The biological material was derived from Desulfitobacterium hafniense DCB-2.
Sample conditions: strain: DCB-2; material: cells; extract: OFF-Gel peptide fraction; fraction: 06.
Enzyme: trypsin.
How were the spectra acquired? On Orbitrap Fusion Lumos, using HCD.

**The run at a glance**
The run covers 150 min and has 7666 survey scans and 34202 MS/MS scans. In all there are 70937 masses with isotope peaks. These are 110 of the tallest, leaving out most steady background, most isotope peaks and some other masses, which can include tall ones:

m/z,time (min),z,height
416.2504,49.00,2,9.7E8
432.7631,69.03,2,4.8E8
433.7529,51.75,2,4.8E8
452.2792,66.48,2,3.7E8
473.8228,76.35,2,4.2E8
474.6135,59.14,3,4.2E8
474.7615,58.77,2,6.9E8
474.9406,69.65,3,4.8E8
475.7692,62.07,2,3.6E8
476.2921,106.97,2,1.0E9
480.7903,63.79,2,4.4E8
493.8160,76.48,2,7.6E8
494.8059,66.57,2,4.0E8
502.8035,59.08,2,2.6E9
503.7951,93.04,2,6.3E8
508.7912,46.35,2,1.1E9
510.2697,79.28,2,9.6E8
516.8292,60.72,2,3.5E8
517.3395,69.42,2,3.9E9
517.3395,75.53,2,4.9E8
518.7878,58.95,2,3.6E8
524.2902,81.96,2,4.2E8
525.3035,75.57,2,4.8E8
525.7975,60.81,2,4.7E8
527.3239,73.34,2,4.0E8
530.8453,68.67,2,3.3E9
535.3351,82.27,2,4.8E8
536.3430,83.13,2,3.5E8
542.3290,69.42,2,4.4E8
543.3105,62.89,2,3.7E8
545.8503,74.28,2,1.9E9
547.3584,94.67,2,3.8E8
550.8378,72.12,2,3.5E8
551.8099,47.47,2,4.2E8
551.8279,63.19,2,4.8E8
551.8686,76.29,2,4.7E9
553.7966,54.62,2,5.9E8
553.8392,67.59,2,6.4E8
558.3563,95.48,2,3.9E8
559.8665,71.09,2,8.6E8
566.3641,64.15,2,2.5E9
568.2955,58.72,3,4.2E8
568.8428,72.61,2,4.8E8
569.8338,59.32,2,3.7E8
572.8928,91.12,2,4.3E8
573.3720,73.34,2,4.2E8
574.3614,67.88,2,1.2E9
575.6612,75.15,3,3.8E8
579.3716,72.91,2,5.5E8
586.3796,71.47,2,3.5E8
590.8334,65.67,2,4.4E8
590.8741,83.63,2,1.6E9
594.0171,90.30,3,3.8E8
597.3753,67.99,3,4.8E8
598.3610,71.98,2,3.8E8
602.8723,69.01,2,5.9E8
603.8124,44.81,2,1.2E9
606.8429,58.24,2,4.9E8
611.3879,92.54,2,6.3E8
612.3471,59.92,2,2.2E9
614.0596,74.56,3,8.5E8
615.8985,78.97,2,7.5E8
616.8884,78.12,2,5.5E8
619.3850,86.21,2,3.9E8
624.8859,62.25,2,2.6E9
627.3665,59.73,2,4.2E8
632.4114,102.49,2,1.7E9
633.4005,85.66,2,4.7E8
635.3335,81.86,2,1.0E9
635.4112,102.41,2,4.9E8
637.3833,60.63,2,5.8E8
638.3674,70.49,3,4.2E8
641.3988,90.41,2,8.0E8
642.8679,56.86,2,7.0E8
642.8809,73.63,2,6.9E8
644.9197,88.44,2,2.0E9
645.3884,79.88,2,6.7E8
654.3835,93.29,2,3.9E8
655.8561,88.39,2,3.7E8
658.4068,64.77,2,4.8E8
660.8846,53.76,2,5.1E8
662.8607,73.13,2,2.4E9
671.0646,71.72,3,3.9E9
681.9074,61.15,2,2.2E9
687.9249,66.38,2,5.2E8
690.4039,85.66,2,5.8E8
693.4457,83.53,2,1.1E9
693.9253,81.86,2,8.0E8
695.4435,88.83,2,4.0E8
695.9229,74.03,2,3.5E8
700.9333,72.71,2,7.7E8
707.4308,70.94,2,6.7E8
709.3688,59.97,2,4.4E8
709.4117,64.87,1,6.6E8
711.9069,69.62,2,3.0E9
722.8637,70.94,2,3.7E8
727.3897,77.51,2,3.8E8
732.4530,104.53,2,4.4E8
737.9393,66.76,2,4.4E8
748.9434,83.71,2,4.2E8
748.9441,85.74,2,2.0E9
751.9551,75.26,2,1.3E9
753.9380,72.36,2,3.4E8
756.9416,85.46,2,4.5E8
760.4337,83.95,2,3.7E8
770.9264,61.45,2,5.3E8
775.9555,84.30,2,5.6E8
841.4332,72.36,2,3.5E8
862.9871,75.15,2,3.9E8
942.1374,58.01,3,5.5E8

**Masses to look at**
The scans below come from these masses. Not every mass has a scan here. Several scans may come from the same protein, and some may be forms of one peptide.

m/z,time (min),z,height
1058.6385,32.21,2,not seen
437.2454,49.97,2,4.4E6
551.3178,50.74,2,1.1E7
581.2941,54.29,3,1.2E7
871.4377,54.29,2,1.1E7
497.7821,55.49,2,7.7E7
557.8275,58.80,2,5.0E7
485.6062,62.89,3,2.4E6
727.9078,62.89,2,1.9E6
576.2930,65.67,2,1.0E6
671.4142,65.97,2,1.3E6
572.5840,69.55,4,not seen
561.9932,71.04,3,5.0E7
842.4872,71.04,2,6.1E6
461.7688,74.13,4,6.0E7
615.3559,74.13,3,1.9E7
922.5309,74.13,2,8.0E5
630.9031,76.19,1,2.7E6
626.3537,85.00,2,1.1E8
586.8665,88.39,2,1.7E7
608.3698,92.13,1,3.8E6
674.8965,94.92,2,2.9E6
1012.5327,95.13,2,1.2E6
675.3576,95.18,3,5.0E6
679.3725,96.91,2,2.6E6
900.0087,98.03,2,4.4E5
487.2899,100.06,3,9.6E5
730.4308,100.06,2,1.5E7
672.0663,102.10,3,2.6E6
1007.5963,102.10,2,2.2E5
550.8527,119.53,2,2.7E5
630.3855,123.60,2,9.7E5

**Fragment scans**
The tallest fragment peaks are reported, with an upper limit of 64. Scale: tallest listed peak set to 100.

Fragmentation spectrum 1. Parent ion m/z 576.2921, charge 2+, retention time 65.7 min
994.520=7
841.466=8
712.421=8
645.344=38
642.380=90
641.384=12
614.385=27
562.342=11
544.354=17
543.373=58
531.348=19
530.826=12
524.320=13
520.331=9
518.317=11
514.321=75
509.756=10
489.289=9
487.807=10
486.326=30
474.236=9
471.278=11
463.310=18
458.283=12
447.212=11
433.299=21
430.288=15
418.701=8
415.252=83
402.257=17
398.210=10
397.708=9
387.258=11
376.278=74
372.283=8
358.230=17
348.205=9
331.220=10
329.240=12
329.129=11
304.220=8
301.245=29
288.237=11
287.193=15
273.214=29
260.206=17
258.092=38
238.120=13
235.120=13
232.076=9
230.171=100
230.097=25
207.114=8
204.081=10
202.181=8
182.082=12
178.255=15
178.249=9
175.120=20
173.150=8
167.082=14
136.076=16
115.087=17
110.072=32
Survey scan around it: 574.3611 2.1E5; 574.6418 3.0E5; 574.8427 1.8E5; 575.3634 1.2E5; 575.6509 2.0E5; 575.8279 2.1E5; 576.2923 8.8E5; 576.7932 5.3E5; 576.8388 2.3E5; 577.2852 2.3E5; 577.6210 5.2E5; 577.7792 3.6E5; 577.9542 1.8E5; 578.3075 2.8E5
Fragment matches:
m/z 230.171: intact tag
m/z 642.380: b4
m/z 415.252: b2
m/z 514.321: b3
m/z 486.326: a3
m/z 614.385: a4
m/z 136.076: imm(Y)
m/z 287.193: b1
m/z 182.082: y1
m/z 387.258: a2
m/z 329.129: internal-PC[Carbamidomethyl]A
Proposed peptide: [TMT6plex]-GQVQPC[Carbamidomethyl]AY - 95%

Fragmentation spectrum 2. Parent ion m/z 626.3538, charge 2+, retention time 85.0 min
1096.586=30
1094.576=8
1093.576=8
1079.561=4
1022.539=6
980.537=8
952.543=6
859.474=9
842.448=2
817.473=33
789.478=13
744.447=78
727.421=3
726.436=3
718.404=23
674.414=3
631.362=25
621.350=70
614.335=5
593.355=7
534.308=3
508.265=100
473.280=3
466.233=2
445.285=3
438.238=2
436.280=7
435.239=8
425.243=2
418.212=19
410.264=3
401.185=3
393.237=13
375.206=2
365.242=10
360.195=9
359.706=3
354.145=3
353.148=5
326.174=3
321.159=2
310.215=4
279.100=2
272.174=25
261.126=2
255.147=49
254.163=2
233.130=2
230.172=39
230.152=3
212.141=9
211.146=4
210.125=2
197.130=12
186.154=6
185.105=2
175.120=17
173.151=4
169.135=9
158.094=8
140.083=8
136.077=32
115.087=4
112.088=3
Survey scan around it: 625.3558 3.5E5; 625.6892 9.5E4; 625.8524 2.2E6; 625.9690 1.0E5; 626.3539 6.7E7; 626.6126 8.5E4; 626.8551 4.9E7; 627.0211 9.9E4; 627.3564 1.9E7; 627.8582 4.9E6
Fragment matches:
m/z 508.265: b2
m/z 744.447: y6
m/z 621.350: b3
m/z 255.147: y2-NH3
m/z 230.172: intact tag
m/z 817.473: b5
m/z 136.077: imm(Y)
m/z 631.362: y5
m/z 272.174: y2
m/z 718.404: b4
m/z 418.212: y3-NH3
m/z 175.120: y1
m/z 789.478: a5
m/z 393.237: b1
m/z 197.130: internal-PV
m/z 365.242: a1
m/z 859.474: y7
m/z 169.135: internal-PV-CO
m/z 360.195: internal-PVY
m/z 980.537: b6
m/z 158.094: y1-NH3
m/z 435.239: y3
m/z 593.355: a3
m/z 952.543: a6
m/z 614.335: y5-NH3
m/z 310.215: internal-LPV
m/z 211.146: internal-LP
m/z 326.174: internal-DLP
m/z 727.421: y6-NH3
m/z 473.280: internal-LPVY
m/z 112.088: imm(R-NH3)
m/z 534.308: y4
m/z 233.130: internal-YP-CO
m/z 425.243: internal-DLPV
m/z 254.163: y2-H2O
m/z 261.126: internal-YP
m/z 842.448: y7-NH3
Proposed peptide: [TMT6plex]-YDLPVYPR - 99%

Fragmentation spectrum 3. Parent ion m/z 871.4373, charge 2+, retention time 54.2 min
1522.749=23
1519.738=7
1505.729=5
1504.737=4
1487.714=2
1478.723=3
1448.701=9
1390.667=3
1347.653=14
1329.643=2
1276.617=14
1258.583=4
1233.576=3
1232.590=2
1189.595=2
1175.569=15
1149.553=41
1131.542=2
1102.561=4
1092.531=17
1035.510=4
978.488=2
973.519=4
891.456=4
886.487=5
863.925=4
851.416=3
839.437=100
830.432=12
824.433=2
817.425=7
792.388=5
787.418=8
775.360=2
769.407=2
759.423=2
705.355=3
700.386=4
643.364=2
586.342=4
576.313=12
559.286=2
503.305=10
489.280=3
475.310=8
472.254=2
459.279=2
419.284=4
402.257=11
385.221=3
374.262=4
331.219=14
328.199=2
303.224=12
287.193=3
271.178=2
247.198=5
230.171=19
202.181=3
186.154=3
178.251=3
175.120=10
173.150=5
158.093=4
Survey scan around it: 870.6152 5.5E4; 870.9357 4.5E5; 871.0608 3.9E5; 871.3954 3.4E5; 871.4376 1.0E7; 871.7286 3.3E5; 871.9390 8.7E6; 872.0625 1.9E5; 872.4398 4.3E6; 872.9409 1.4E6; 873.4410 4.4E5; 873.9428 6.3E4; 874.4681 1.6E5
Fragment matches:
m/z 839.437: precursor-CH4SO^2
m/z 230.171: intact tag
m/z 1092.531: y12
m/z 1175.569: y13-CH4SO
m/z 1276.617: y14-CH4SO
m/z 331.219: b1
m/z 1347.653: y15-CH4SO
m/z 576.313: y6
m/z 303.224: a1
m/z 402.257: b2
m/z 175.120: y1
m/z 503.305: b3
m/z 475.310: a3
m/z 787.418: b7-CH4SO
m/z 886.487: b8-CH4SO
m/z 792.388: y8
m/z 1035.510: y11
m/z 891.456: y9
m/z 1102.561: b10-CH4SO
m/z 700.386: b6-CH4SO
m/z 374.262: a2
m/z 973.519: b9-CH4SO
m/z 586.342: b4-CH4SO
m/z 158.093: y1-NH3
m/z 705.355: y7
m/z 489.280: y5
m/z 1390.667: b14-CH4SO
m/z 851.416: b7
m/z 385.221: y4-NH3
m/z 472.254: y5-NH3
m/z 978.488: y10
m/z 1189.595: b11-CH4SO
m/z 271.178: y2-NH3
m/z 643.364: b5-CH4SO
m/z 328.199: y3-NH3
m/z 559.286: y6-NH3
m/z 775.360: y8-NH3
Proposed peptide: [TMT6plex]-TATM[Oxidation]GGSVSESSGGLR - 99%

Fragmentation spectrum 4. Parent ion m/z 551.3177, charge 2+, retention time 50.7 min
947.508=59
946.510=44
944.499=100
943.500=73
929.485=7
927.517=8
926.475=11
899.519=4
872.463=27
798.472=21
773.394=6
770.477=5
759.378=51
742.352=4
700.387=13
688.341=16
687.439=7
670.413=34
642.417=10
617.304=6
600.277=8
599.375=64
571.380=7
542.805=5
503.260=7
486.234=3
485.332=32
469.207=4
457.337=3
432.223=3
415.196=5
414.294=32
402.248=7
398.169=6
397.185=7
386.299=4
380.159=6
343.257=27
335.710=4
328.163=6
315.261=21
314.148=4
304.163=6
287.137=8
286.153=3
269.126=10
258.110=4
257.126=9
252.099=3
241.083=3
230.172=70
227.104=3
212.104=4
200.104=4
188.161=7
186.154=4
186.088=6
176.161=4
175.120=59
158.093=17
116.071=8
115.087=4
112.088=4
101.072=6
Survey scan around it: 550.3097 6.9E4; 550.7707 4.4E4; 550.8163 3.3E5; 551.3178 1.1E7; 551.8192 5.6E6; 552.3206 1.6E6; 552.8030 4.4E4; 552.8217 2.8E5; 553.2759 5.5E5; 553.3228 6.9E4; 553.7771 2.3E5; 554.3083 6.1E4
Fragment matches:
m/z 230.172: intact tag
m/z 599.375: b4
m/z 175.120: y1
m/z 759.378: y7
m/z 670.413: b5
m/z 485.332: b3
m/z 414.294: b2
m/z 343.257: b1
m/z 798.472: b6
m/z 315.261: a1
m/z 158.093: y1-NH3
m/z 688.341: y6
m/z 642.417: a5
m/z 257.126: internal-AAN
m/z 600.277: y5-NH3
m/z 927.517: b7
m/z 287.137: y2-NH3
m/z 503.260: y4
m/z 571.380: a4
m/z 328.163: internal-AANA
m/z 186.088: internal-AN
m/z 304.163: y2
m/z 617.304: y5
m/z 101.072: imm(Q)
m/z 770.477: a6
m/z 415.196: y3-NH3
m/z 542.805: precursor-NH3^2
m/z 314.148: internal-NAQ
m/z 386.299: a2
m/z 112.088: imm(R-NH3)
m/z 899.519: a7
m/z 200.104: internal-AQ
m/z 258.110: internal-QE
m/z 742.352: y7-NH3
m/z 486.234: y4-NH3
m/z 432.223: y3
m/z 457.337: a3
m/z 286.153: y2-H2O
Proposed peptide: [TMT6plex]-LAANAQER - 99%

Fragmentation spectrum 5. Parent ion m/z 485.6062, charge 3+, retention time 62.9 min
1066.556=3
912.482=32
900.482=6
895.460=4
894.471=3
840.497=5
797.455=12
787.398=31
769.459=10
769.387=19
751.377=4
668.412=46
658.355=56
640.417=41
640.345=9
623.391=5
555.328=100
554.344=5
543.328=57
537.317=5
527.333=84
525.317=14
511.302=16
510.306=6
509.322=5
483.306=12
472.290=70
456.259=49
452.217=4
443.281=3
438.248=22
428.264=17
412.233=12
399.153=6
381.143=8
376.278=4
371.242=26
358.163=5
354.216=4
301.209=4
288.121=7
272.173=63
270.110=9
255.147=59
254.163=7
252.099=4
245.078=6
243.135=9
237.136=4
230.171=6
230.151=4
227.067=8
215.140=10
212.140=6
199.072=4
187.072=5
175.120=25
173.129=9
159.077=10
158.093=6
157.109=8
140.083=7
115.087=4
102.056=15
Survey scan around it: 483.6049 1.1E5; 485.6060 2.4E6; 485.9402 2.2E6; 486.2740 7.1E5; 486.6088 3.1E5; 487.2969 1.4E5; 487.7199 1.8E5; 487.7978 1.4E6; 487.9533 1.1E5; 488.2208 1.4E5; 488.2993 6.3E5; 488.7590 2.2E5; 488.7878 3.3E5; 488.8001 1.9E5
Fragment matches:
m/z 555.328: b5
m/z 527.333: a5
m/z 472.290: y4
m/z 272.173: y2
m/z 255.147: y2-NH3
m/z 543.328: y5
m/z 658.355: y6
m/z 456.259: b4
m/z 668.412: b6
m/z 640.417: a6
m/z 912.482: b8
m/z 787.398: y7
m/z 371.242: y3
m/z 175.120: y1
m/z 438.248: b4-H2O
m/z 769.387: y7-H2O
m/z 428.264: a4
m/z 102.056: imm(E)
m/z 525.317: y5-H2O
m/z 797.455: b7
m/z 769.459: a7
m/z 159.077: internal-DA-CO
m/z 215.140: internal-LE-CO
m/z 640.345: y6-H2O
m/z 243.135: internal-LE
m/z 270.110: internal-DAT-H2O
m/z 227.067: internal-ED-H2O
m/z 157.109: y1-H2O
m/z 254.163: b2
m/z 288.121: internal-DAT
m/z 245.078: internal-ED
m/z 900.482: y8
m/z 158.093: y1-NH3
m/z 358.163: internal-LED
m/z 537.317: b5-H2O
m/z 187.072: internal-DA
m/z 895.460: b8-NH3
m/z 354.216: y3-NH3
m/z 237.136: b2-NH3
m/z 1066.556: b10-H2O
m/z 894.471: b8-H2O
Proposed peptide: RPTTVLEDATVPR - 99%

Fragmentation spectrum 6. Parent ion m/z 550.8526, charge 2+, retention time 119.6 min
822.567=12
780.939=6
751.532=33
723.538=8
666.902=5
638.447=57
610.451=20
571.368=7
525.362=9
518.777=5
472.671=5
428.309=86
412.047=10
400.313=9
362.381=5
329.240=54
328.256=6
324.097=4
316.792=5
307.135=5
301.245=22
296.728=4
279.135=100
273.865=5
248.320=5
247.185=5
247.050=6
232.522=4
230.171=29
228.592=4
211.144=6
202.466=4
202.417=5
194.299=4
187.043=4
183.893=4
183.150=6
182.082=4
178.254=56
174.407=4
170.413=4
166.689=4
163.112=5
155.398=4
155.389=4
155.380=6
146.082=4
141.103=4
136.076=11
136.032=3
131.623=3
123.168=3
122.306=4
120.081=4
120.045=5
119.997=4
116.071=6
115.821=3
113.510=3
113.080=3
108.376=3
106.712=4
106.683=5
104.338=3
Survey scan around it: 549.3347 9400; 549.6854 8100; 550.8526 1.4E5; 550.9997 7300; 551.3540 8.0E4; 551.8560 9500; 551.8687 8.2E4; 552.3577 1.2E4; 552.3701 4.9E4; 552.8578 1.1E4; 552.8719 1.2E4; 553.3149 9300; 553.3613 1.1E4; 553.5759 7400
Fragment matches:
m/z 279.135: y2
m/z 428.309: b2
m/z 638.447: b4
m/z 329.240: b1
m/z 751.532: b5
m/z 230.171: intact tag
m/z 301.245: a1
m/z 610.451: a4
m/z 822.567: b6
m/z 136.076: imm(Y)
m/z 525.362: b3
m/z 400.313: a2
m/z 723.538: a5
m/z 183.150: internal-PI-CO
m/z 211.144: internal-PI
m/z 182.082: y1
Proposed peptide: [TMT6plex]-VVPILAPY - 99%

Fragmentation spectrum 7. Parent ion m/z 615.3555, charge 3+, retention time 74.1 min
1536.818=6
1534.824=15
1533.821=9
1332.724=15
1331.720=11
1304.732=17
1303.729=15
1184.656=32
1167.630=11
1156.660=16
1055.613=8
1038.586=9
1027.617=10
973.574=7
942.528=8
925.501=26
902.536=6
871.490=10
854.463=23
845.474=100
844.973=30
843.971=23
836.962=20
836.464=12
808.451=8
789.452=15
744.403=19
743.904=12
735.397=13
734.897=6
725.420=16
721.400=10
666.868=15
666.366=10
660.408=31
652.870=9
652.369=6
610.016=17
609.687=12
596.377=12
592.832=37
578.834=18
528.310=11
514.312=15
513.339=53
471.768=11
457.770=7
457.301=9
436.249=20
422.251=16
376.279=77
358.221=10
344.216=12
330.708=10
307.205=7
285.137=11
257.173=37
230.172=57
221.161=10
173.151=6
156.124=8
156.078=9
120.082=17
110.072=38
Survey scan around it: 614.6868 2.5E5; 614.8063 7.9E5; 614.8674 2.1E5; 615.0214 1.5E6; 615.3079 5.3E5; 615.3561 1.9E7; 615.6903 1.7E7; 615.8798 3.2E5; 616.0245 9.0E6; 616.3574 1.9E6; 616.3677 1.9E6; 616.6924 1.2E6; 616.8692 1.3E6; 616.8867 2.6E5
Fragment matches:
m/z 376.279: y1
m/z 230.172: intact tag
m/z 513.339: y2
m/z 110.072: imm(H)
m/z 592.832: b8^2
m/z 257.173: y2^2
m/z 1184.656: b8
m/z 660.408: y3
m/z 925.501: b6-NH3
m/z 854.463: b5-NH3
m/z 436.249: b5^2
m/z 610.016: precursor-NH3^3 13C
m/z 120.082: imm(F)
m/z 1304.732: a9 13C
m/z 725.420: b4-NH3
m/z 1156.660: a8
m/z 789.452: y4
m/z 1303.729: a9
m/z 1332.724: b9 13C
m/z 666.868: b9^2 13C
m/z 609.687: precursor-NH3^3
m/z 344.216: b1
m/z 596.377: b3-NH3
m/z 471.768: b6^2
m/z 1167.630: b8-NH3
m/z 1331.720: b9
m/z 528.310: b7^2
m/z 285.137: internal-FH
m/z 330.708: y3^2
m/z 666.366: b9^2
m/z 871.490: b5
m/z 1027.617: a7
m/z 1038.586: b7-NH3
m/z 457.301: b2
m/z 942.528: b6
m/z 1055.613: b7
m/z 973.574: y6
m/z 307.205: b3^2
m/z 902.536: y5
m/z 734.897: b10^2
Proposed peptide: [TMT6plex]-NLREEALEFHK[TMT6plex] - 99%

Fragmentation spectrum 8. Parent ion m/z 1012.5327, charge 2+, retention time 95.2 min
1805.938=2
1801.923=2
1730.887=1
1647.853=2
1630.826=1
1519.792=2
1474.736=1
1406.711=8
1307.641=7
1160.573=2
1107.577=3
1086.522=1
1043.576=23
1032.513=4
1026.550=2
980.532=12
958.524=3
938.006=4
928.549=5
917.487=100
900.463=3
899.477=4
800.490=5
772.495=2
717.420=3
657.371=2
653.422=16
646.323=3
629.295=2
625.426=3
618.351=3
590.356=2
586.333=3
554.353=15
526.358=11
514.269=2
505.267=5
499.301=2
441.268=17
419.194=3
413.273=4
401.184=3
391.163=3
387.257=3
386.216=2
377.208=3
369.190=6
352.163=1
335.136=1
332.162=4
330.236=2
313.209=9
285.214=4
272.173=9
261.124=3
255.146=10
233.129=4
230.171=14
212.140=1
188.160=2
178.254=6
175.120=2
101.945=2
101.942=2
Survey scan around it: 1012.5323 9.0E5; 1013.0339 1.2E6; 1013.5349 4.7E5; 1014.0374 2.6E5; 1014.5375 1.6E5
Fragment matches:
m/z 917.487: y8
m/z 1043.576: b7-CH4SO
m/z 441.268: b2-CH4SO
m/z 653.422: b4-CH4SO
m/z 554.353: b3-CH4SO
m/z 230.171: intact tag
m/z 980.532: precursor-CH4SO^2
m/z 255.146: y2-NH3
m/z 272.173: y2
m/z 1406.711: y12
m/z 1307.641: y11
m/z 369.190: y3-NH3
m/z 800.490: b5-CH4SO
m/z 928.549: b6-CH4SO
m/z 505.267: b2
m/z 332.162: internal-PYA
m/z 233.129: internal-PY-CO
m/z 1032.513: y9
m/z 899.477: y8-H2O
m/z 900.463: y8-NH3
m/z 618.351: b3
m/z 1107.577: b7
m/z 646.323: internal-PYASLN
m/z 586.333: y5
m/z 419.194: internal-PYAS
m/z 261.124: internal-PY
m/z 391.163: internal-FQD
m/z 717.420: b4
m/z 377.208: b1
m/z 175.120: y1
m/z 386.216: y3
m/z 499.301: y4
m/z 1647.853: y14
m/z 1160.573: y10
m/z 590.356: a3
m/z 1519.792: y13
m/z 657.371: y6
m/z 1630.826: y14-NH3
Proposed peptide: [TMT6plex]-M[Oxidation]QIVFQDPYASLNPR - 99%

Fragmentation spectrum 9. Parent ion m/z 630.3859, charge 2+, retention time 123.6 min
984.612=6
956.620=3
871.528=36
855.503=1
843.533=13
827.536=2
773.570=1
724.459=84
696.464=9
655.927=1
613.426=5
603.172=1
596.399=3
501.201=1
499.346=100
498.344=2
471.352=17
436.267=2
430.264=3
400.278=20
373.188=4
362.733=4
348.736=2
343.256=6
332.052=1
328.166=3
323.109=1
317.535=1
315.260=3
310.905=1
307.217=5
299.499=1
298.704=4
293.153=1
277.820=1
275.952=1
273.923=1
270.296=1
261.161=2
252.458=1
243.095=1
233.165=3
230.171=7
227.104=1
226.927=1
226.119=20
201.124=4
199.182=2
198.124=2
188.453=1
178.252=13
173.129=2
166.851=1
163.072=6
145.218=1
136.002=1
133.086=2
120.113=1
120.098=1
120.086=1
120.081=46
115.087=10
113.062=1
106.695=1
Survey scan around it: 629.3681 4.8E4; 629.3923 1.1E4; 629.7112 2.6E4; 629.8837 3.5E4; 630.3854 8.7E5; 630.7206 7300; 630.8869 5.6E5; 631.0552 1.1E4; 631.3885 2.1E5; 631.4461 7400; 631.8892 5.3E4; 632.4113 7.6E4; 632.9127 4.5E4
Fragment matches:
m/z 499.346: b3
m/z 724.459: b5
m/z 120.081: imm(F)
m/z 871.528: b6
m/z 226.119: internal-PQ
m/z 400.278: b2
m/z 471.352: a3
m/z 843.533: a6
m/z 696.464: a5
m/z 230.171: intact tag
m/z 343.256: b1
m/z 163.072: y2
m/z 984.612: b7
m/z 373.188: internal-PQF
m/z 201.124: internal-LS
m/z 596.399: b4
m/z 956.620: a7
m/z 315.260: a1
m/z 233.165: internal-FL-CO
m/z 261.161: internal-FL
m/z 198.124: internal-PQ-CO
m/z 173.129: internal-LS-CO
Proposed peptide: [TMT6plex]-LGVPQFLLSG - 99%

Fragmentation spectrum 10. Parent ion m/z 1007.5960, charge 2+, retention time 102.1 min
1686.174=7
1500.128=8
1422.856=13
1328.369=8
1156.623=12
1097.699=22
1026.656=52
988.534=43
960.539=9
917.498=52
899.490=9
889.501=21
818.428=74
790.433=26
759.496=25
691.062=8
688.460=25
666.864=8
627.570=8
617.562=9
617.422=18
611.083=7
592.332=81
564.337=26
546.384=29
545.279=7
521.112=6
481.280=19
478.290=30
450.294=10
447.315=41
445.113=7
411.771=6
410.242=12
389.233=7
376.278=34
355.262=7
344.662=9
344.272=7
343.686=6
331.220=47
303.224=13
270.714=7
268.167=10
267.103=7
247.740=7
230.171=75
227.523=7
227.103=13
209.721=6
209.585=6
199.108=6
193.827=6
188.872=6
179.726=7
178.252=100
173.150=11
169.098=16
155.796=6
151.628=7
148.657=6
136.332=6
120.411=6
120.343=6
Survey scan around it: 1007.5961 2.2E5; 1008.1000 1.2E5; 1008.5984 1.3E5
Fragment matches:
m/z 592.332: b3
m/z 230.171: intact tag
m/z 818.428: b5
m/z 1026.656: y9
m/z 917.498: b6
m/z 331.220: b1
m/z 988.534: b7
m/z 447.315: y2
m/z 376.278: y1
m/z 478.290: b2
m/z 546.384: y3
m/z 564.337: a3
m/z 790.433: a5
m/z 688.460: y5
m/z 759.496: y6
m/z 1097.699: y10
m/z 889.501: a6
m/z 481.280: internal-PAVAAA
m/z 617.422: y4
m/z 169.098: internal-AP
m/z 227.103: internal-PE
m/z 303.224: a1
m/z 1422.856: y13
m/z 1156.623: b9
m/z 410.242: internal-PAVAA
m/z 450.294: a2
m/z 268.167: internal-VAP
m/z 960.539: a7
m/z 899.490: b6-H2O
m/z 199.108: internal-PE-CO
Proposed peptide: [TMT6plex]-TFNPEVAPAVAAAVAK[TMT6plex] - 99%

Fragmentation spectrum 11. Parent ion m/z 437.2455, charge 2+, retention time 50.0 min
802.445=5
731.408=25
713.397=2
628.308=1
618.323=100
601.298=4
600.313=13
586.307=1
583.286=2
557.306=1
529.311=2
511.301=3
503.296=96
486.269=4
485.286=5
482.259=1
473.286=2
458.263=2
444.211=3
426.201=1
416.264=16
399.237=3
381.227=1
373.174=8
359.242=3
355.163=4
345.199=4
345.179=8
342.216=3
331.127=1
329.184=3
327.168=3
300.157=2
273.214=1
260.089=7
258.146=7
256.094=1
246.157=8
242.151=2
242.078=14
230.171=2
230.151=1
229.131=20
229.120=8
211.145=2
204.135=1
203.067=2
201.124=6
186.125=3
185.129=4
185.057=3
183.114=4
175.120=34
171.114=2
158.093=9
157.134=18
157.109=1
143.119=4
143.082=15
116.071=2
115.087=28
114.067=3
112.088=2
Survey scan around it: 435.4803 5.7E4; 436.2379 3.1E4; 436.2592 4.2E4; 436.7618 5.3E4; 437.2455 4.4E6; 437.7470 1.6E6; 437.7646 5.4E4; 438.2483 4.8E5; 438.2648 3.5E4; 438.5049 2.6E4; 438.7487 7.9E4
Fragment matches:
m/z 618.323: y6
m/z 503.296: y5
m/z 175.120: y1
m/z 115.087: a2
m/z 731.408: y7
m/z 229.131: y2-NH3
m/z 157.134: internal-AI-CO
m/z 416.264: y4
m/z 143.082: b2
m/z 242.078: internal-DSG-H2O
m/z 600.313: y6-H2O
m/z 158.093: y1-NH3
m/z 229.120: internal-ID
m/z 373.174: internal-IDSG
m/z 246.157: y2
m/z 258.146: internal-SGI
m/z 260.089: internal-DSG
m/z 201.124: internal-ID-CO
m/z 802.445: y8
m/z 485.286: y5-H2O
m/z 185.129: internal-AI
m/z 601.298: y6-NH3
m/z 486.269: y5-NH3
m/z 143.119: internal-GI-CO
m/z 185.057: internal-DS-H2O
m/z 359.242: y3
m/z 399.237: y4-NH3
m/z 342.216: y3-NH3
m/z 329.184: internal-SGIA
m/z 713.397: y7-H2O
m/z 112.088: imm(R-NH3)
m/z 300.157: internal-AID
m/z 203.067: internal-DS
m/z 171.114: internal-GI
m/z 242.151: internal-GIA
m/z 157.109: y1-H2O
Proposed peptide: AAIDSGIAR - 99%

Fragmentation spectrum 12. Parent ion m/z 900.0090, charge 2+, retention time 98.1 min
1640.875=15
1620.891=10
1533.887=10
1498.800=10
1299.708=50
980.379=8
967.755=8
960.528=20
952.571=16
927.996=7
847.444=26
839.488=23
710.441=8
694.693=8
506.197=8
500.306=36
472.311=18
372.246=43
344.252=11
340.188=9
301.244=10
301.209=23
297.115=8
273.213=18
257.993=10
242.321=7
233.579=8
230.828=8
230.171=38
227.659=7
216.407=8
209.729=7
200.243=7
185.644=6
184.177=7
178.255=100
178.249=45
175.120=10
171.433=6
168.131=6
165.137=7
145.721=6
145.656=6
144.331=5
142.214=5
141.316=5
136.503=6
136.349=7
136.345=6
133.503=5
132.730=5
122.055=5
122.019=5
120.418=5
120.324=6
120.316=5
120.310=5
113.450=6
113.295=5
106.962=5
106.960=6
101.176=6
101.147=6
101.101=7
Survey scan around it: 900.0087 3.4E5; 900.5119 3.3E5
Fragment matches:
m/z 1299.708: y12
m/z 372.246: b2
m/z 230.171: intact tag
m/z 500.306: b3
m/z 847.444: y8
m/z 839.488: b6
m/z 301.209: b1
m/z 960.528: y9
m/z 273.213: a1
m/z 472.311: a3
m/z 952.571: b7
m/z 344.252: a2
m/z 175.120: y1
m/z 1498.800: y14
m/z 340.188: internal-PLE
m/z 710.441: b5
Proposed peptide: [TMT6plex]-AAQPLELPNAGSVFR - 95%

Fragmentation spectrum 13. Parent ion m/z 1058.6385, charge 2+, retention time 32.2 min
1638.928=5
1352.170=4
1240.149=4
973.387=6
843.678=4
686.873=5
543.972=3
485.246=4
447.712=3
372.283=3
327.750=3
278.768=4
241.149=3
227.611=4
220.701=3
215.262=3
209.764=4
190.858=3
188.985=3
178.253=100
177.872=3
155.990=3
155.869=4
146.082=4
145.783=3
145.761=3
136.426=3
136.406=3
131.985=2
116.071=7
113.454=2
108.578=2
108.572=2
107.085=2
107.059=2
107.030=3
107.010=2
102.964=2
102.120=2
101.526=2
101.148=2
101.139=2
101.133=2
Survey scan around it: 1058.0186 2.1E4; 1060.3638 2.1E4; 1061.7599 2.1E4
Fragment matches: no assignments
Proposed peptide: none found

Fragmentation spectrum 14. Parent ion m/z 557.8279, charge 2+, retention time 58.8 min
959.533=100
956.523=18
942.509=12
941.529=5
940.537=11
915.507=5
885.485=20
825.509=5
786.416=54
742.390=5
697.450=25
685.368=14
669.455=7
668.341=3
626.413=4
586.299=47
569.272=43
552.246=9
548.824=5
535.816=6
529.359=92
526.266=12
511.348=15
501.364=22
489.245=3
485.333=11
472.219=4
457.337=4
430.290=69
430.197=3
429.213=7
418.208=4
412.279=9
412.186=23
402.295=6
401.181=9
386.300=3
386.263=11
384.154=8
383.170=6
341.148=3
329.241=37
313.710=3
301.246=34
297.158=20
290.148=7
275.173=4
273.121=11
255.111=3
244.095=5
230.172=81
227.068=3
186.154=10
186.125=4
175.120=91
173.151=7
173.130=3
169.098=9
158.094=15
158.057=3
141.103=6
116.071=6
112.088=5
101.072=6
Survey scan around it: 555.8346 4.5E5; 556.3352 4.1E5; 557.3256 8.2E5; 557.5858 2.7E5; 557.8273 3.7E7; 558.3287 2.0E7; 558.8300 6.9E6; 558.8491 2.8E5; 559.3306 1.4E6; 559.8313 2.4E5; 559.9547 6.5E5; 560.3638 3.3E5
Fragment matches:
m/z 529.359: b3
m/z 175.120: y1
m/z 230.172: intact tag
m/z 430.290: b2
m/z 786.416: y7
m/z 586.299: y5
m/z 569.272: y5-NH3
m/z 329.241: b1
m/z 301.246: a1
m/z 697.450: b5
m/z 412.186: internal-PAQD
m/z 501.364: a3
m/z 297.158: internal-PAQ
m/z 511.348: b3-H2O
m/z 158.094: y1-NH3
m/z 685.368: y6
m/z 273.121: y2-NH3
m/z 940.537: b7
m/z 412.279: b2-H2O
m/z 169.098: internal-PA
m/z 401.181: y3-NH3
m/z 669.455: a5
m/z 290.148: y2
m/z 141.103: internal-PA-CO
m/z 101.072: imm(Q)
m/z 402.295: a2
m/z 548.824: precursor-H2O^2
m/z 244.095: internal-QD
m/z 825.509: b6
m/z 112.088: imm(R-NH3)
m/z 626.413: b4
m/z 472.219: y4-NH3
m/z 418.208: y3
m/z 489.245: y4
m/z 668.341: y6-NH3
Proposed peptide: [TMT6plex]-VTVPAQDR - 99%

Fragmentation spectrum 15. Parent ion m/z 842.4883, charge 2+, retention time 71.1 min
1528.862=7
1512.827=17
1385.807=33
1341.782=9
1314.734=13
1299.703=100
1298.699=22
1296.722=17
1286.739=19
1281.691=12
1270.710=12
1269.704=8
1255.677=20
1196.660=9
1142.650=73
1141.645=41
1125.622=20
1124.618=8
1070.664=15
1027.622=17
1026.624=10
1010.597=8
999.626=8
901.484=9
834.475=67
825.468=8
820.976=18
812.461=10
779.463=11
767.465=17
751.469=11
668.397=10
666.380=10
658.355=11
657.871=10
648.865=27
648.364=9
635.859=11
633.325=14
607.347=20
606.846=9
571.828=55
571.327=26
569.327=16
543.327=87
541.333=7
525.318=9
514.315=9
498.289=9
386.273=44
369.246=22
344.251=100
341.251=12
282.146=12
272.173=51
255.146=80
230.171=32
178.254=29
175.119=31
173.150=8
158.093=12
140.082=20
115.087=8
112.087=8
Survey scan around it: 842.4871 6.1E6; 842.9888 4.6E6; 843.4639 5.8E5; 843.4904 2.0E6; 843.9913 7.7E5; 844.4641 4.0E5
Relative to scan 5, this peptide measures about 229.17 Da heavier. Shared peaks include scan 5's y1, y2, y5 and y6. Shifted by that mass: that scan's b7 to 1026.624, b8 to 1141.645.
Fragment matches:
m/z 543.327: y5
m/z 255.146: y2-NH3
m/z 272.173: y2
m/z 386.273: b1
m/z 1141.645: b8
m/z 230.171: intact tag
m/z 175.119: y1
m/z 571.327: b8^2
m/z 1298.699: y12
m/z 767.465: b5-NH3
m/z 158.093: y1-NH3
m/z 658.355: y6
m/z 668.397: b4-NH3
m/z 1026.624: b7
m/z 525.318: y5-H2O
m/z 606.846: b9^2
m/z 648.364: b10-H2O^2
m/z 112.087: imm(R-NH3)
m/z 1124.618: b8-NH3
Proposed peptide: [TMT6plex]-RPTTVLEDATVPR - 99%

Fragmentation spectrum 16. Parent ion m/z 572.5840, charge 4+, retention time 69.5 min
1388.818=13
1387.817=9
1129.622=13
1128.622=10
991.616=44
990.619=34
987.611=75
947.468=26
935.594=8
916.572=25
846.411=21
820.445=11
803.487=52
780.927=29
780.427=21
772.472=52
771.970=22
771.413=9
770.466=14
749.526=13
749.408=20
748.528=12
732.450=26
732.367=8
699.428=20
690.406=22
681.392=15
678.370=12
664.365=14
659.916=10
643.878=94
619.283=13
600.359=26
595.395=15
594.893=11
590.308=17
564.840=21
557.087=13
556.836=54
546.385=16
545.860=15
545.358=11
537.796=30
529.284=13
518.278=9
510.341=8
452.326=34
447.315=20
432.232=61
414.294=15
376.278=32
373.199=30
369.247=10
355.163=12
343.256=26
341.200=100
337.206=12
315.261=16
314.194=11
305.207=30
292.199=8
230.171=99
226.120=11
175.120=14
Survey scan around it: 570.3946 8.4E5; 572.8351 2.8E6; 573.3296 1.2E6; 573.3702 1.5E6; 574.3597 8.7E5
Fragment matches:
m/z 230.171: intact tag
m/z 452.326: y4^2
m/z 376.278: y1
m/z 373.199: b4^2
m/z 771.970: y10^2
m/z 681.392: b4-CH4SO
m/z 595.395: y7^2 13C
m/z 594.893: y7^2
m/z 545.358: y6^2
Proposed peptide: [TMT6plex]-RPM[Oxidation]DPQEVADGLK[TMT6plex]K[TMT6plex] - 90%

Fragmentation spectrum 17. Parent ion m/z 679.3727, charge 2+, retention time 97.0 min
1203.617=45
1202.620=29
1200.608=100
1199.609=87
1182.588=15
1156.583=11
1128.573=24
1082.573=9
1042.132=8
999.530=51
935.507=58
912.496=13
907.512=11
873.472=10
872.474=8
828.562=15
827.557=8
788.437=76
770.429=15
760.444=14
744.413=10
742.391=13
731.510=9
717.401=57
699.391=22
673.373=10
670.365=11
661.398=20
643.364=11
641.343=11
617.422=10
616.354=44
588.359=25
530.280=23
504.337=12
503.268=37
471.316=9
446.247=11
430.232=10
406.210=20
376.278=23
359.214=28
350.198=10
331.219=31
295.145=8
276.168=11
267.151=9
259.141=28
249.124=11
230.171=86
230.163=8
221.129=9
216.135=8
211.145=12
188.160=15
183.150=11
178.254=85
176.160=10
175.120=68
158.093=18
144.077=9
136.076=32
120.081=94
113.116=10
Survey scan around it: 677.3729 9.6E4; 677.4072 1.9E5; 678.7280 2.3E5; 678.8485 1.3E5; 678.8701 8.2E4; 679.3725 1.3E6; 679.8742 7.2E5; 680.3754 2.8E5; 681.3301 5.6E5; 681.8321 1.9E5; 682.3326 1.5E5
Fragment matches:
m/z 120.081: imm(F)
m/z 230.171: intact tag
m/z 788.437: b6
m/z 175.120: y1
m/z 935.507: b7
m/z 717.401: b5
m/z 999.530: y9
m/z 616.354: b4
m/z 503.268: b3
m/z 331.219: a1
m/z 359.214: b1
m/z 259.141: y2-NH3
m/z 588.359: a4
m/z 699.391: b5-H2O
m/z 406.210: y3-NH3
m/z 158.093: y1-NH3
m/z 770.429: b6-H2O
m/z 760.444: a6
m/z 912.496: y8
m/z 742.391: y6
m/z 276.168: y2
m/z 641.343: y5
m/z 907.512: a7
m/z 446.247: b2
m/z 670.365: precursor-H2O^2
m/z 249.124: internal-FT
m/z 1082.573: b8
m/z 221.129: internal-FT-CO
m/z 267.151: internal-FF-CO
m/z 295.145: internal-FF
Proposed peptide: [TMT6plex]-ESGITAFFTR - 99%
Further peaks fit a co-eluting peptide: [TMT6plex]-GNELTQATYPLLQK[TMT6plex]/3 at m/z 678.73, with y1 376.278, y2 504.337, b3 530.280, y3 617.422, b4 643.364, b5 744.413, y5 827.557, b6 872.474

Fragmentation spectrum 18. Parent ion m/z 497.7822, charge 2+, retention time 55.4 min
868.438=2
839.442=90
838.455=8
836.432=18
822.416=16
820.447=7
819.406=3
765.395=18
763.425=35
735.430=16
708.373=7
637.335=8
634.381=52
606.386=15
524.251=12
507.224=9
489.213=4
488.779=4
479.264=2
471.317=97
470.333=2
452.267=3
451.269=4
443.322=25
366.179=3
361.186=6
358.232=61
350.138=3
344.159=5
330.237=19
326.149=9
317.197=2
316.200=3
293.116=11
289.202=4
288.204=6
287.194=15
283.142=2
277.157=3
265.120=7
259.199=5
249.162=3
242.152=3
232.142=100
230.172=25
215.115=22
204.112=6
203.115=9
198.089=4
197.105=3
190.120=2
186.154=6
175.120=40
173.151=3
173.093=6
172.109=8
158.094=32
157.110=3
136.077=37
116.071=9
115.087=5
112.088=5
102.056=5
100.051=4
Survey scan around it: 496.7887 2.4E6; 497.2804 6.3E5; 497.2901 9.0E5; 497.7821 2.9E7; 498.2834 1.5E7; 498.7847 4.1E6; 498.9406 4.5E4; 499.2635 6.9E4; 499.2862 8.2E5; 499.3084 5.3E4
Fragment matches:
m/z 232.142: y2
m/z 471.317: b3
m/z 358.232: b2
m/z 634.381: b4
m/z 175.120: y1
m/z 136.077: imm(Y)
m/z 763.425: b5
m/z 158.094: y1-NH3
m/z 443.322: a3
m/z 230.172: intact tag
m/z 215.115: y2-NH3
m/z 330.237: a2
m/z 735.430: a5
m/z 606.386: a4
m/z 287.194: b1
m/z 524.251: y4
m/z 293.116: internal-YE
m/z 507.224: y4-NH3
m/z 637.335: y5
m/z 265.120: internal-YE-CO
m/z 708.373: y6
m/z 820.447: b6
m/z 361.186: y3
m/z 102.056: imm(E)
m/z 112.088: imm(R-NH3)
m/z 344.159: y3-NH3
m/z 259.199: a1
m/z 488.779: precursor-H2O^2
m/z 249.162: internal-IY-CO
m/z 350.138: internal-YEG
m/z 277.157: internal-IY
m/z 157.110: y1-H2O
Proposed peptide: [TMT6plex]-GAIYEGR - 99%

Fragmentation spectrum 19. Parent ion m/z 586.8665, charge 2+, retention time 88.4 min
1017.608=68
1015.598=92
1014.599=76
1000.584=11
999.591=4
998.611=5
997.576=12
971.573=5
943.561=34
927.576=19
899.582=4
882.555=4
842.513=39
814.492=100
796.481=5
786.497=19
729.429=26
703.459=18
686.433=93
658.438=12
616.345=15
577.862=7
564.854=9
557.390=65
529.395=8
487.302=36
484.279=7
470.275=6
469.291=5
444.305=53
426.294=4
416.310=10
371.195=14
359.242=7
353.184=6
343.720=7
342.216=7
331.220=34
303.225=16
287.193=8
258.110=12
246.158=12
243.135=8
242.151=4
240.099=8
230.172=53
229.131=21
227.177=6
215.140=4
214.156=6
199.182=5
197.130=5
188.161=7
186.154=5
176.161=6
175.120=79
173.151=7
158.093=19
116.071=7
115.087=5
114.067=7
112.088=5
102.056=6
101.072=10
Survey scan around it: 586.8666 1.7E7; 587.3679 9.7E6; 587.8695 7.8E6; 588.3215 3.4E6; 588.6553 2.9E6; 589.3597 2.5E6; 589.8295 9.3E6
Fragment matches:
m/z 814.492: b5
m/z 686.433: b4
m/z 175.120: y1
m/z 557.390: b3
m/z 230.172: intact tag
m/z 444.305: b2
m/z 842.513: y7
m/z 487.302: y4
m/z 331.220: b1
m/z 729.429: y6
m/z 229.131: y2-NH3
m/z 158.093: y1-NH3
m/z 927.576: b6
m/z 786.497: a5
m/z 303.225: a1
m/z 616.345: y5
m/z 371.195: internal-LEQ
m/z 258.110: internal-EQ
m/z 246.158: y2
m/z 658.438: a4
m/z 416.310: a2
m/z 101.072: imm(Q)
m/z 529.395: a3
m/z 240.099: internal-EQ-H2O
m/z 243.135: internal-LE
m/z 359.242: y3
m/z 484.279: internal-LLEQ
m/z 577.862: precursor-H2O^2
m/z 342.216: y3-NH3
m/z 102.056: imm(E)
m/z 470.275: y4-NH3
m/z 227.177: internal-LL
m/z 214.156: internal-QI-CO
m/z 353.184: internal-LEQ-H2O
m/z 998.611: b7
m/z 199.182: internal-LL-CO
m/z 112.088: imm(R-NH3)
m/z 796.481: b5-H2O
m/z 469.291: y4-H2O
m/z 215.140: internal-LE-CO
m/z 899.582: a6
m/z 426.294: b2-H2O
m/z 242.151: internal-QI
Proposed peptide: [TMT6plex]-TLLEQIAR - 99%

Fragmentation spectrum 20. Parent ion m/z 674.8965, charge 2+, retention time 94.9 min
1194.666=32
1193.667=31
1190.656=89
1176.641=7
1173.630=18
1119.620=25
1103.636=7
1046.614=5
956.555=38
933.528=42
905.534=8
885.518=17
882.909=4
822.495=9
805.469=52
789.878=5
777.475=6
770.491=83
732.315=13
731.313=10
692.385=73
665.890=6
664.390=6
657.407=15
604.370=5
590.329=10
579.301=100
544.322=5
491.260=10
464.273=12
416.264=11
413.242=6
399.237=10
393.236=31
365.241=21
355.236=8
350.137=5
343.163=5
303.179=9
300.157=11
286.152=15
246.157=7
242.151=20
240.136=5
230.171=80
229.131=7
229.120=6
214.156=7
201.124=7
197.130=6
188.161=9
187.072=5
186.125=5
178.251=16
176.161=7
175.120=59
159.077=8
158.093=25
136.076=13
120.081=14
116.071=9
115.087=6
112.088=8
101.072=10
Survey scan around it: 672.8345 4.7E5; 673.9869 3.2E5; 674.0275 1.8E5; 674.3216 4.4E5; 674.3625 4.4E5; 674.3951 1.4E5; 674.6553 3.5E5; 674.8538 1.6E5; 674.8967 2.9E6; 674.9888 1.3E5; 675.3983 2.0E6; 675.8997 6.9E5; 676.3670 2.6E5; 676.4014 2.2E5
Fragment matches:
m/z 579.301: b3
m/z 770.491: y7
m/z 230.171: intact tag
m/z 692.385: b4
m/z 175.120: y1
m/z 805.469: b5
m/z 933.528: b6
m/z 956.555: y9
m/z 393.236: b1
m/z 158.093: y1-NH3
m/z 365.241: a1
m/z 242.151: internal-LQ
m/z 885.518: y8
m/z 657.407: y6
m/z 286.152: y3-NH3
m/z 136.076: imm(Y)
m/z 464.273: b2
m/z 416.264: y4
m/z 300.157: internal-ADI
m/z 399.237: y4-NH3
m/z 101.072: imm(Q)
m/z 303.179: y3
m/z 355.236: internal-ILQ
m/z 159.077: internal-AD-CO
m/z 905.534: a6
m/z 112.088: imm(R-NH3)
m/z 246.157: y2
m/z 229.131: y2-NH3
m/z 1103.636: b8
m/z 214.156: internal-LQ-CO
m/z 201.124: internal-DI-CO
m/z 413.242: internal-ADIL
m/z 664.390: a4
m/z 665.890: precursor-H2O^2
m/z 777.475: a5
m/z 229.120: internal-DI
m/z 1046.614: b7
m/z 544.322: y5
m/z 187.072: internal-AD
Proposed peptide: [TMT6plex]-YADILQIGAR - 99%

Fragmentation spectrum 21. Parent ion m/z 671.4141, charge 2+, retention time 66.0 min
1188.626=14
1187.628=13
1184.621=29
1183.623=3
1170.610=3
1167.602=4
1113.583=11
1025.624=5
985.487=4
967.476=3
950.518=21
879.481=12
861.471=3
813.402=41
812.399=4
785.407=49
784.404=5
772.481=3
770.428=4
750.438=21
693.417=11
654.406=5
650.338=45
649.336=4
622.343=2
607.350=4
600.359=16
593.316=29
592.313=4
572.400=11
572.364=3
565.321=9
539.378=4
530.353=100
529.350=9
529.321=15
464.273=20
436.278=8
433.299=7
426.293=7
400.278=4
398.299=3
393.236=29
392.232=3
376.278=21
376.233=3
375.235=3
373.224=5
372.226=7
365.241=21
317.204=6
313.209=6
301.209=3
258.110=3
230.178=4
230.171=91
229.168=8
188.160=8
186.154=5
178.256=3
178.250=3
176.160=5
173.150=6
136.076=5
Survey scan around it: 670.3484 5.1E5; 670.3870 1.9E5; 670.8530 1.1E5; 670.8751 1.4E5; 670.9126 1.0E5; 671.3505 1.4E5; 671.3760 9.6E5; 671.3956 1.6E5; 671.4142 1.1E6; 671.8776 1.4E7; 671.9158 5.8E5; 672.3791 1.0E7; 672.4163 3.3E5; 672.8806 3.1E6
Fragment matches:
m/z 230.171: intact tag
m/z 376.278: y1
m/z 572.400: y3
m/z 436.278: y6^2
m/z 317.204: b1
m/z 1025.624: y8
m/z 770.428: b6
m/z 772.481: y5
Proposed peptide: [TMT6plex]-SPGVAEPVK[TMT6plex] - 50%; or other - 50%

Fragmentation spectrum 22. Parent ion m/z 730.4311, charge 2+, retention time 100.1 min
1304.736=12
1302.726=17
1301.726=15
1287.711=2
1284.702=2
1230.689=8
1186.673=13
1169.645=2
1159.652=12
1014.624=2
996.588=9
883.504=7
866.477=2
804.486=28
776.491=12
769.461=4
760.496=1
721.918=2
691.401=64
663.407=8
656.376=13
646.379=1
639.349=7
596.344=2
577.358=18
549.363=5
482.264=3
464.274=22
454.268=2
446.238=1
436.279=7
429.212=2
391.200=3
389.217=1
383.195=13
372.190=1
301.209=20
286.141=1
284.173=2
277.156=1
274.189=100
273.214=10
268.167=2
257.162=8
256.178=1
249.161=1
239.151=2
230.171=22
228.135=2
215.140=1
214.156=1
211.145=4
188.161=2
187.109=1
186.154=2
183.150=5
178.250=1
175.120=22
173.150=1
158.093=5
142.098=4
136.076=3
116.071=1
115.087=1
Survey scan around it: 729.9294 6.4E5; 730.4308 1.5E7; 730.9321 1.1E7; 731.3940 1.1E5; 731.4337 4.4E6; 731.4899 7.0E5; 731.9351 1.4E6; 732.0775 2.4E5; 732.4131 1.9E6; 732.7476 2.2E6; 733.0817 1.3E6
Fragment matches:
m/z 274.189: y2
m/z 691.401: b4
m/z 804.486: b5
m/z 464.274: b2
m/z 230.171: intact tag
m/z 175.120: y1
m/z 301.209: b1
m/z 577.358: b3
m/z 656.376: y6
m/z 383.195: internal-PLGD
m/z 1186.673: b9
m/z 776.491: a5
m/z 1159.652: y10
m/z 273.214: a1
m/z 996.588: y9
m/z 257.162: y2-NH3
m/z 663.407: a4
m/z 639.349: y6-NH3
m/z 883.504: y8
m/z 436.279: a2
m/z 183.150: internal-IP-CO
m/z 158.093: y1-NH3
m/z 549.363: a3
m/z 769.461: y7
m/z 211.145: internal-IP
m/z 391.200: internal-YLN
m/z 482.264: internal-PLGDV
m/z 136.076: imm(Y)
m/z 268.167: internal-PLG
m/z 1169.645: b9-NH3
m/z 429.212: y4-NH3
m/z 1014.624: b7
m/z 866.477: y8-NH3
m/z 721.918: precursor-NH3^2
m/z 228.135: internal-LN
m/z 372.190: y3-NH3
m/z 256.178: y2-H2O
m/z 446.238: y4
m/z 277.156: internal-YL
m/z 249.161: internal-YL-CO
m/z 389.217: y3
m/z 286.141: internal-LGD
Proposed peptide: [TMT6plex]-AYLNIPLGDVR - 99%

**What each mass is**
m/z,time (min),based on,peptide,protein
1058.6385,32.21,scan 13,not assigned,-
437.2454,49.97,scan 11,AAIDSGIAR,Malate dehydrogenase (Oxaloacetate-decarboxylating) (NADP(+)) (B8G047)
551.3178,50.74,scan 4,[TMT6plex]-LAANAQER,"Oligopeptide/dipeptide ABC transporter, ATPase subunit (B8FZX9)"
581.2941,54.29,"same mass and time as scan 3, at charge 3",[TMT6plex]-TATM[Oxidation]GGSVSESSGGLR,FAD linked oxidase domain protein (B8FWM1)
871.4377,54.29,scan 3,[TMT6plex]-TATM[Oxidation]GGSVSESSGGLR,FAD linked oxidase domain protein (B8FWM1)
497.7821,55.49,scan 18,[TMT6plex]-GAIYEGR,Malate dehydrogenase (Oxaloacetate-decarboxylating) (NADP(+)) (B8G047)
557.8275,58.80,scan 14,[TMT6plex]-VTVPAQDR,Malate dehydrogenase (Oxaloacetate-decarboxylating) (NADP(+)) (B8G047)
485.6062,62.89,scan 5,RPTTVLEDATVPR,FAD linked oxidase domain protein (B8FWM1)
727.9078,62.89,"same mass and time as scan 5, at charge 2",RPTTVLEDATVPR,FAD linked oxidase domain protein (B8FWM1)
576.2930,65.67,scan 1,[TMT6plex]-GQVQPC[Carbamidomethyl]AY,Radical SAM domain protein (B8G2L8)
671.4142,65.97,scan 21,[TMT6plex]-SPGVAEPVK[TMT6plex] (uncertain),"Malate dehydrogenase (Oxaloacetate-decarboxylating) (NADP(+)) (B8G047), if the peptide is right"
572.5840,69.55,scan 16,[TMT6plex]-RPM[Oxidation]DPQEVADGLK[TMT6plex]K[TMT6plex],Malate dehydrogenase (Oxaloacetate-decarboxylating) (NADP(+)) (B8G047)
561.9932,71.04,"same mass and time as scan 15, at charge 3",[TMT6plex]-RPTTVLEDATVPR,FAD linked oxidase domain protein (B8FWM1)
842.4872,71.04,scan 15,[TMT6plex]-RPTTVLEDATVPR,FAD linked oxidase domain protein (B8FWM1)
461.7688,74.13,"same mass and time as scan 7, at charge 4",[TMT6plex]-NLREEALEFHK[TMT6plex],Malate dehydrogenase (Oxaloacetate-decarboxylating) (NADP(+)) (B8G047)
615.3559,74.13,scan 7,[TMT6plex]-NLREEALEFHK[TMT6plex],Malate dehydrogenase (Oxaloacetate-decarboxylating) (NADP(+)) (B8G047)
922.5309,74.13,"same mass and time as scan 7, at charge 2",[TMT6plex]-NLREEALEFHK[TMT6plex],Malate dehydrogenase (Oxaloacetate-decarboxylating) (NADP(+)) (B8G047)
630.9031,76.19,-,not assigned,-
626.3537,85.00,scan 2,[TMT6plex]-YDLPVYPR,FAD linked oxidase domain protein (B8FWM1)
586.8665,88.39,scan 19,[TMT6plex]-TLLEQIAR,Radical SAM domain protein (B8G2L8)
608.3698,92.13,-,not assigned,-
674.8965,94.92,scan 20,[TMT6plex]-YADILQIGAR,Phospho-2-dehydro-3-deoxyheptonate aldolase (B8FPI0)
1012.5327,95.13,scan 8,[TMT6plex]-M[Oxidation]QIVFQDPYASLNPR,"Oligopeptide/dipeptide ABC transporter, ATPase subunit (B8FZX9)"
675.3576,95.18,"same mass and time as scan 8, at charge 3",[TMT6plex]-M[Oxidation]QIVFQDPYASLNPR,"Oligopeptide/dipeptide ABC transporter, ATPase subunit (B8FZX9)"
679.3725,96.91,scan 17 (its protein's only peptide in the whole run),[TMT6plex]-ESGITAFFTR,sstT (rests on one peptide)
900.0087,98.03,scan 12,[TMT6plex]-AAQPLELPNAGSVFR,murB
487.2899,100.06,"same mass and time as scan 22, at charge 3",[TMT6plex]-AYLNIPLGDVR,Radical SAM domain protein (B8G2L8)
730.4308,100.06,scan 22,[TMT6plex]-AYLNIPLGDVR,Radical SAM domain protein (B8G2L8)
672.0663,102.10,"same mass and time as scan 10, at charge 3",[TMT6plex]-TFNPEVAPAVAAAVAK[TMT6plex],Malate dehydrogenase (Oxaloacetate-decarboxylating) (NADP(+)) (B8G047)
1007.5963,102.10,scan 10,[TMT6plex]-TFNPEVAPAVAAAVAK[TMT6plex],Malate dehydrogenase (Oxaloacetate-decarboxylating) (NADP(+)) (B8G047)
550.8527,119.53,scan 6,[TMT6plex]-VVPILAPY,Phospho-2-dehydro-3-deoxyheptonate aldolase (B8FPI0)
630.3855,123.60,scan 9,[TMT6plex]-LGVPQFLLSG,ABC transporter related (B8G1L8)

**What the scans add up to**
- Scans 1, 19 and 22: 3 peptides of Radical SAM domain protein (Dhaf_3350, B8G2L8). These scans cover residues 37-44 and 250-266 of its 332 residues.
- Scans 2, 3, 5 and 15: 3 peptides of FAD linked oxidase domain protein (Dhaf_4518, B8FWM1). These scans cover residues 64-71, 139-154 and 335-347 of its 462 residues.
- Scans 4 and 8: 2 peptides of Oligopeptide/dipeptide ABC transporter, ATPase subunit (Dhaf_3017, B8FZX9). These scans cover residues 93-107 and 123-130 of its 326 residues.
- Scans 6 and 20: 2 peptides of Phospho-2-dehydro-3-deoxyheptonate aldolase (Dhaf_3394, B8FPI0). These scans cover residues 62-69 and 177-186 of its 342 residues.
- Scans 7, 10, 11, 14, 16 and 18: 6 peptides of Malate dehydrogenase (Oxaloacetate-decarboxylating) (NADP(+)) (Dhaf_3085, B8G047). These scans cover residues 6-16, 26-33, 224-230 and 373-411 of its 418 residues. Scan 21 may belong here too.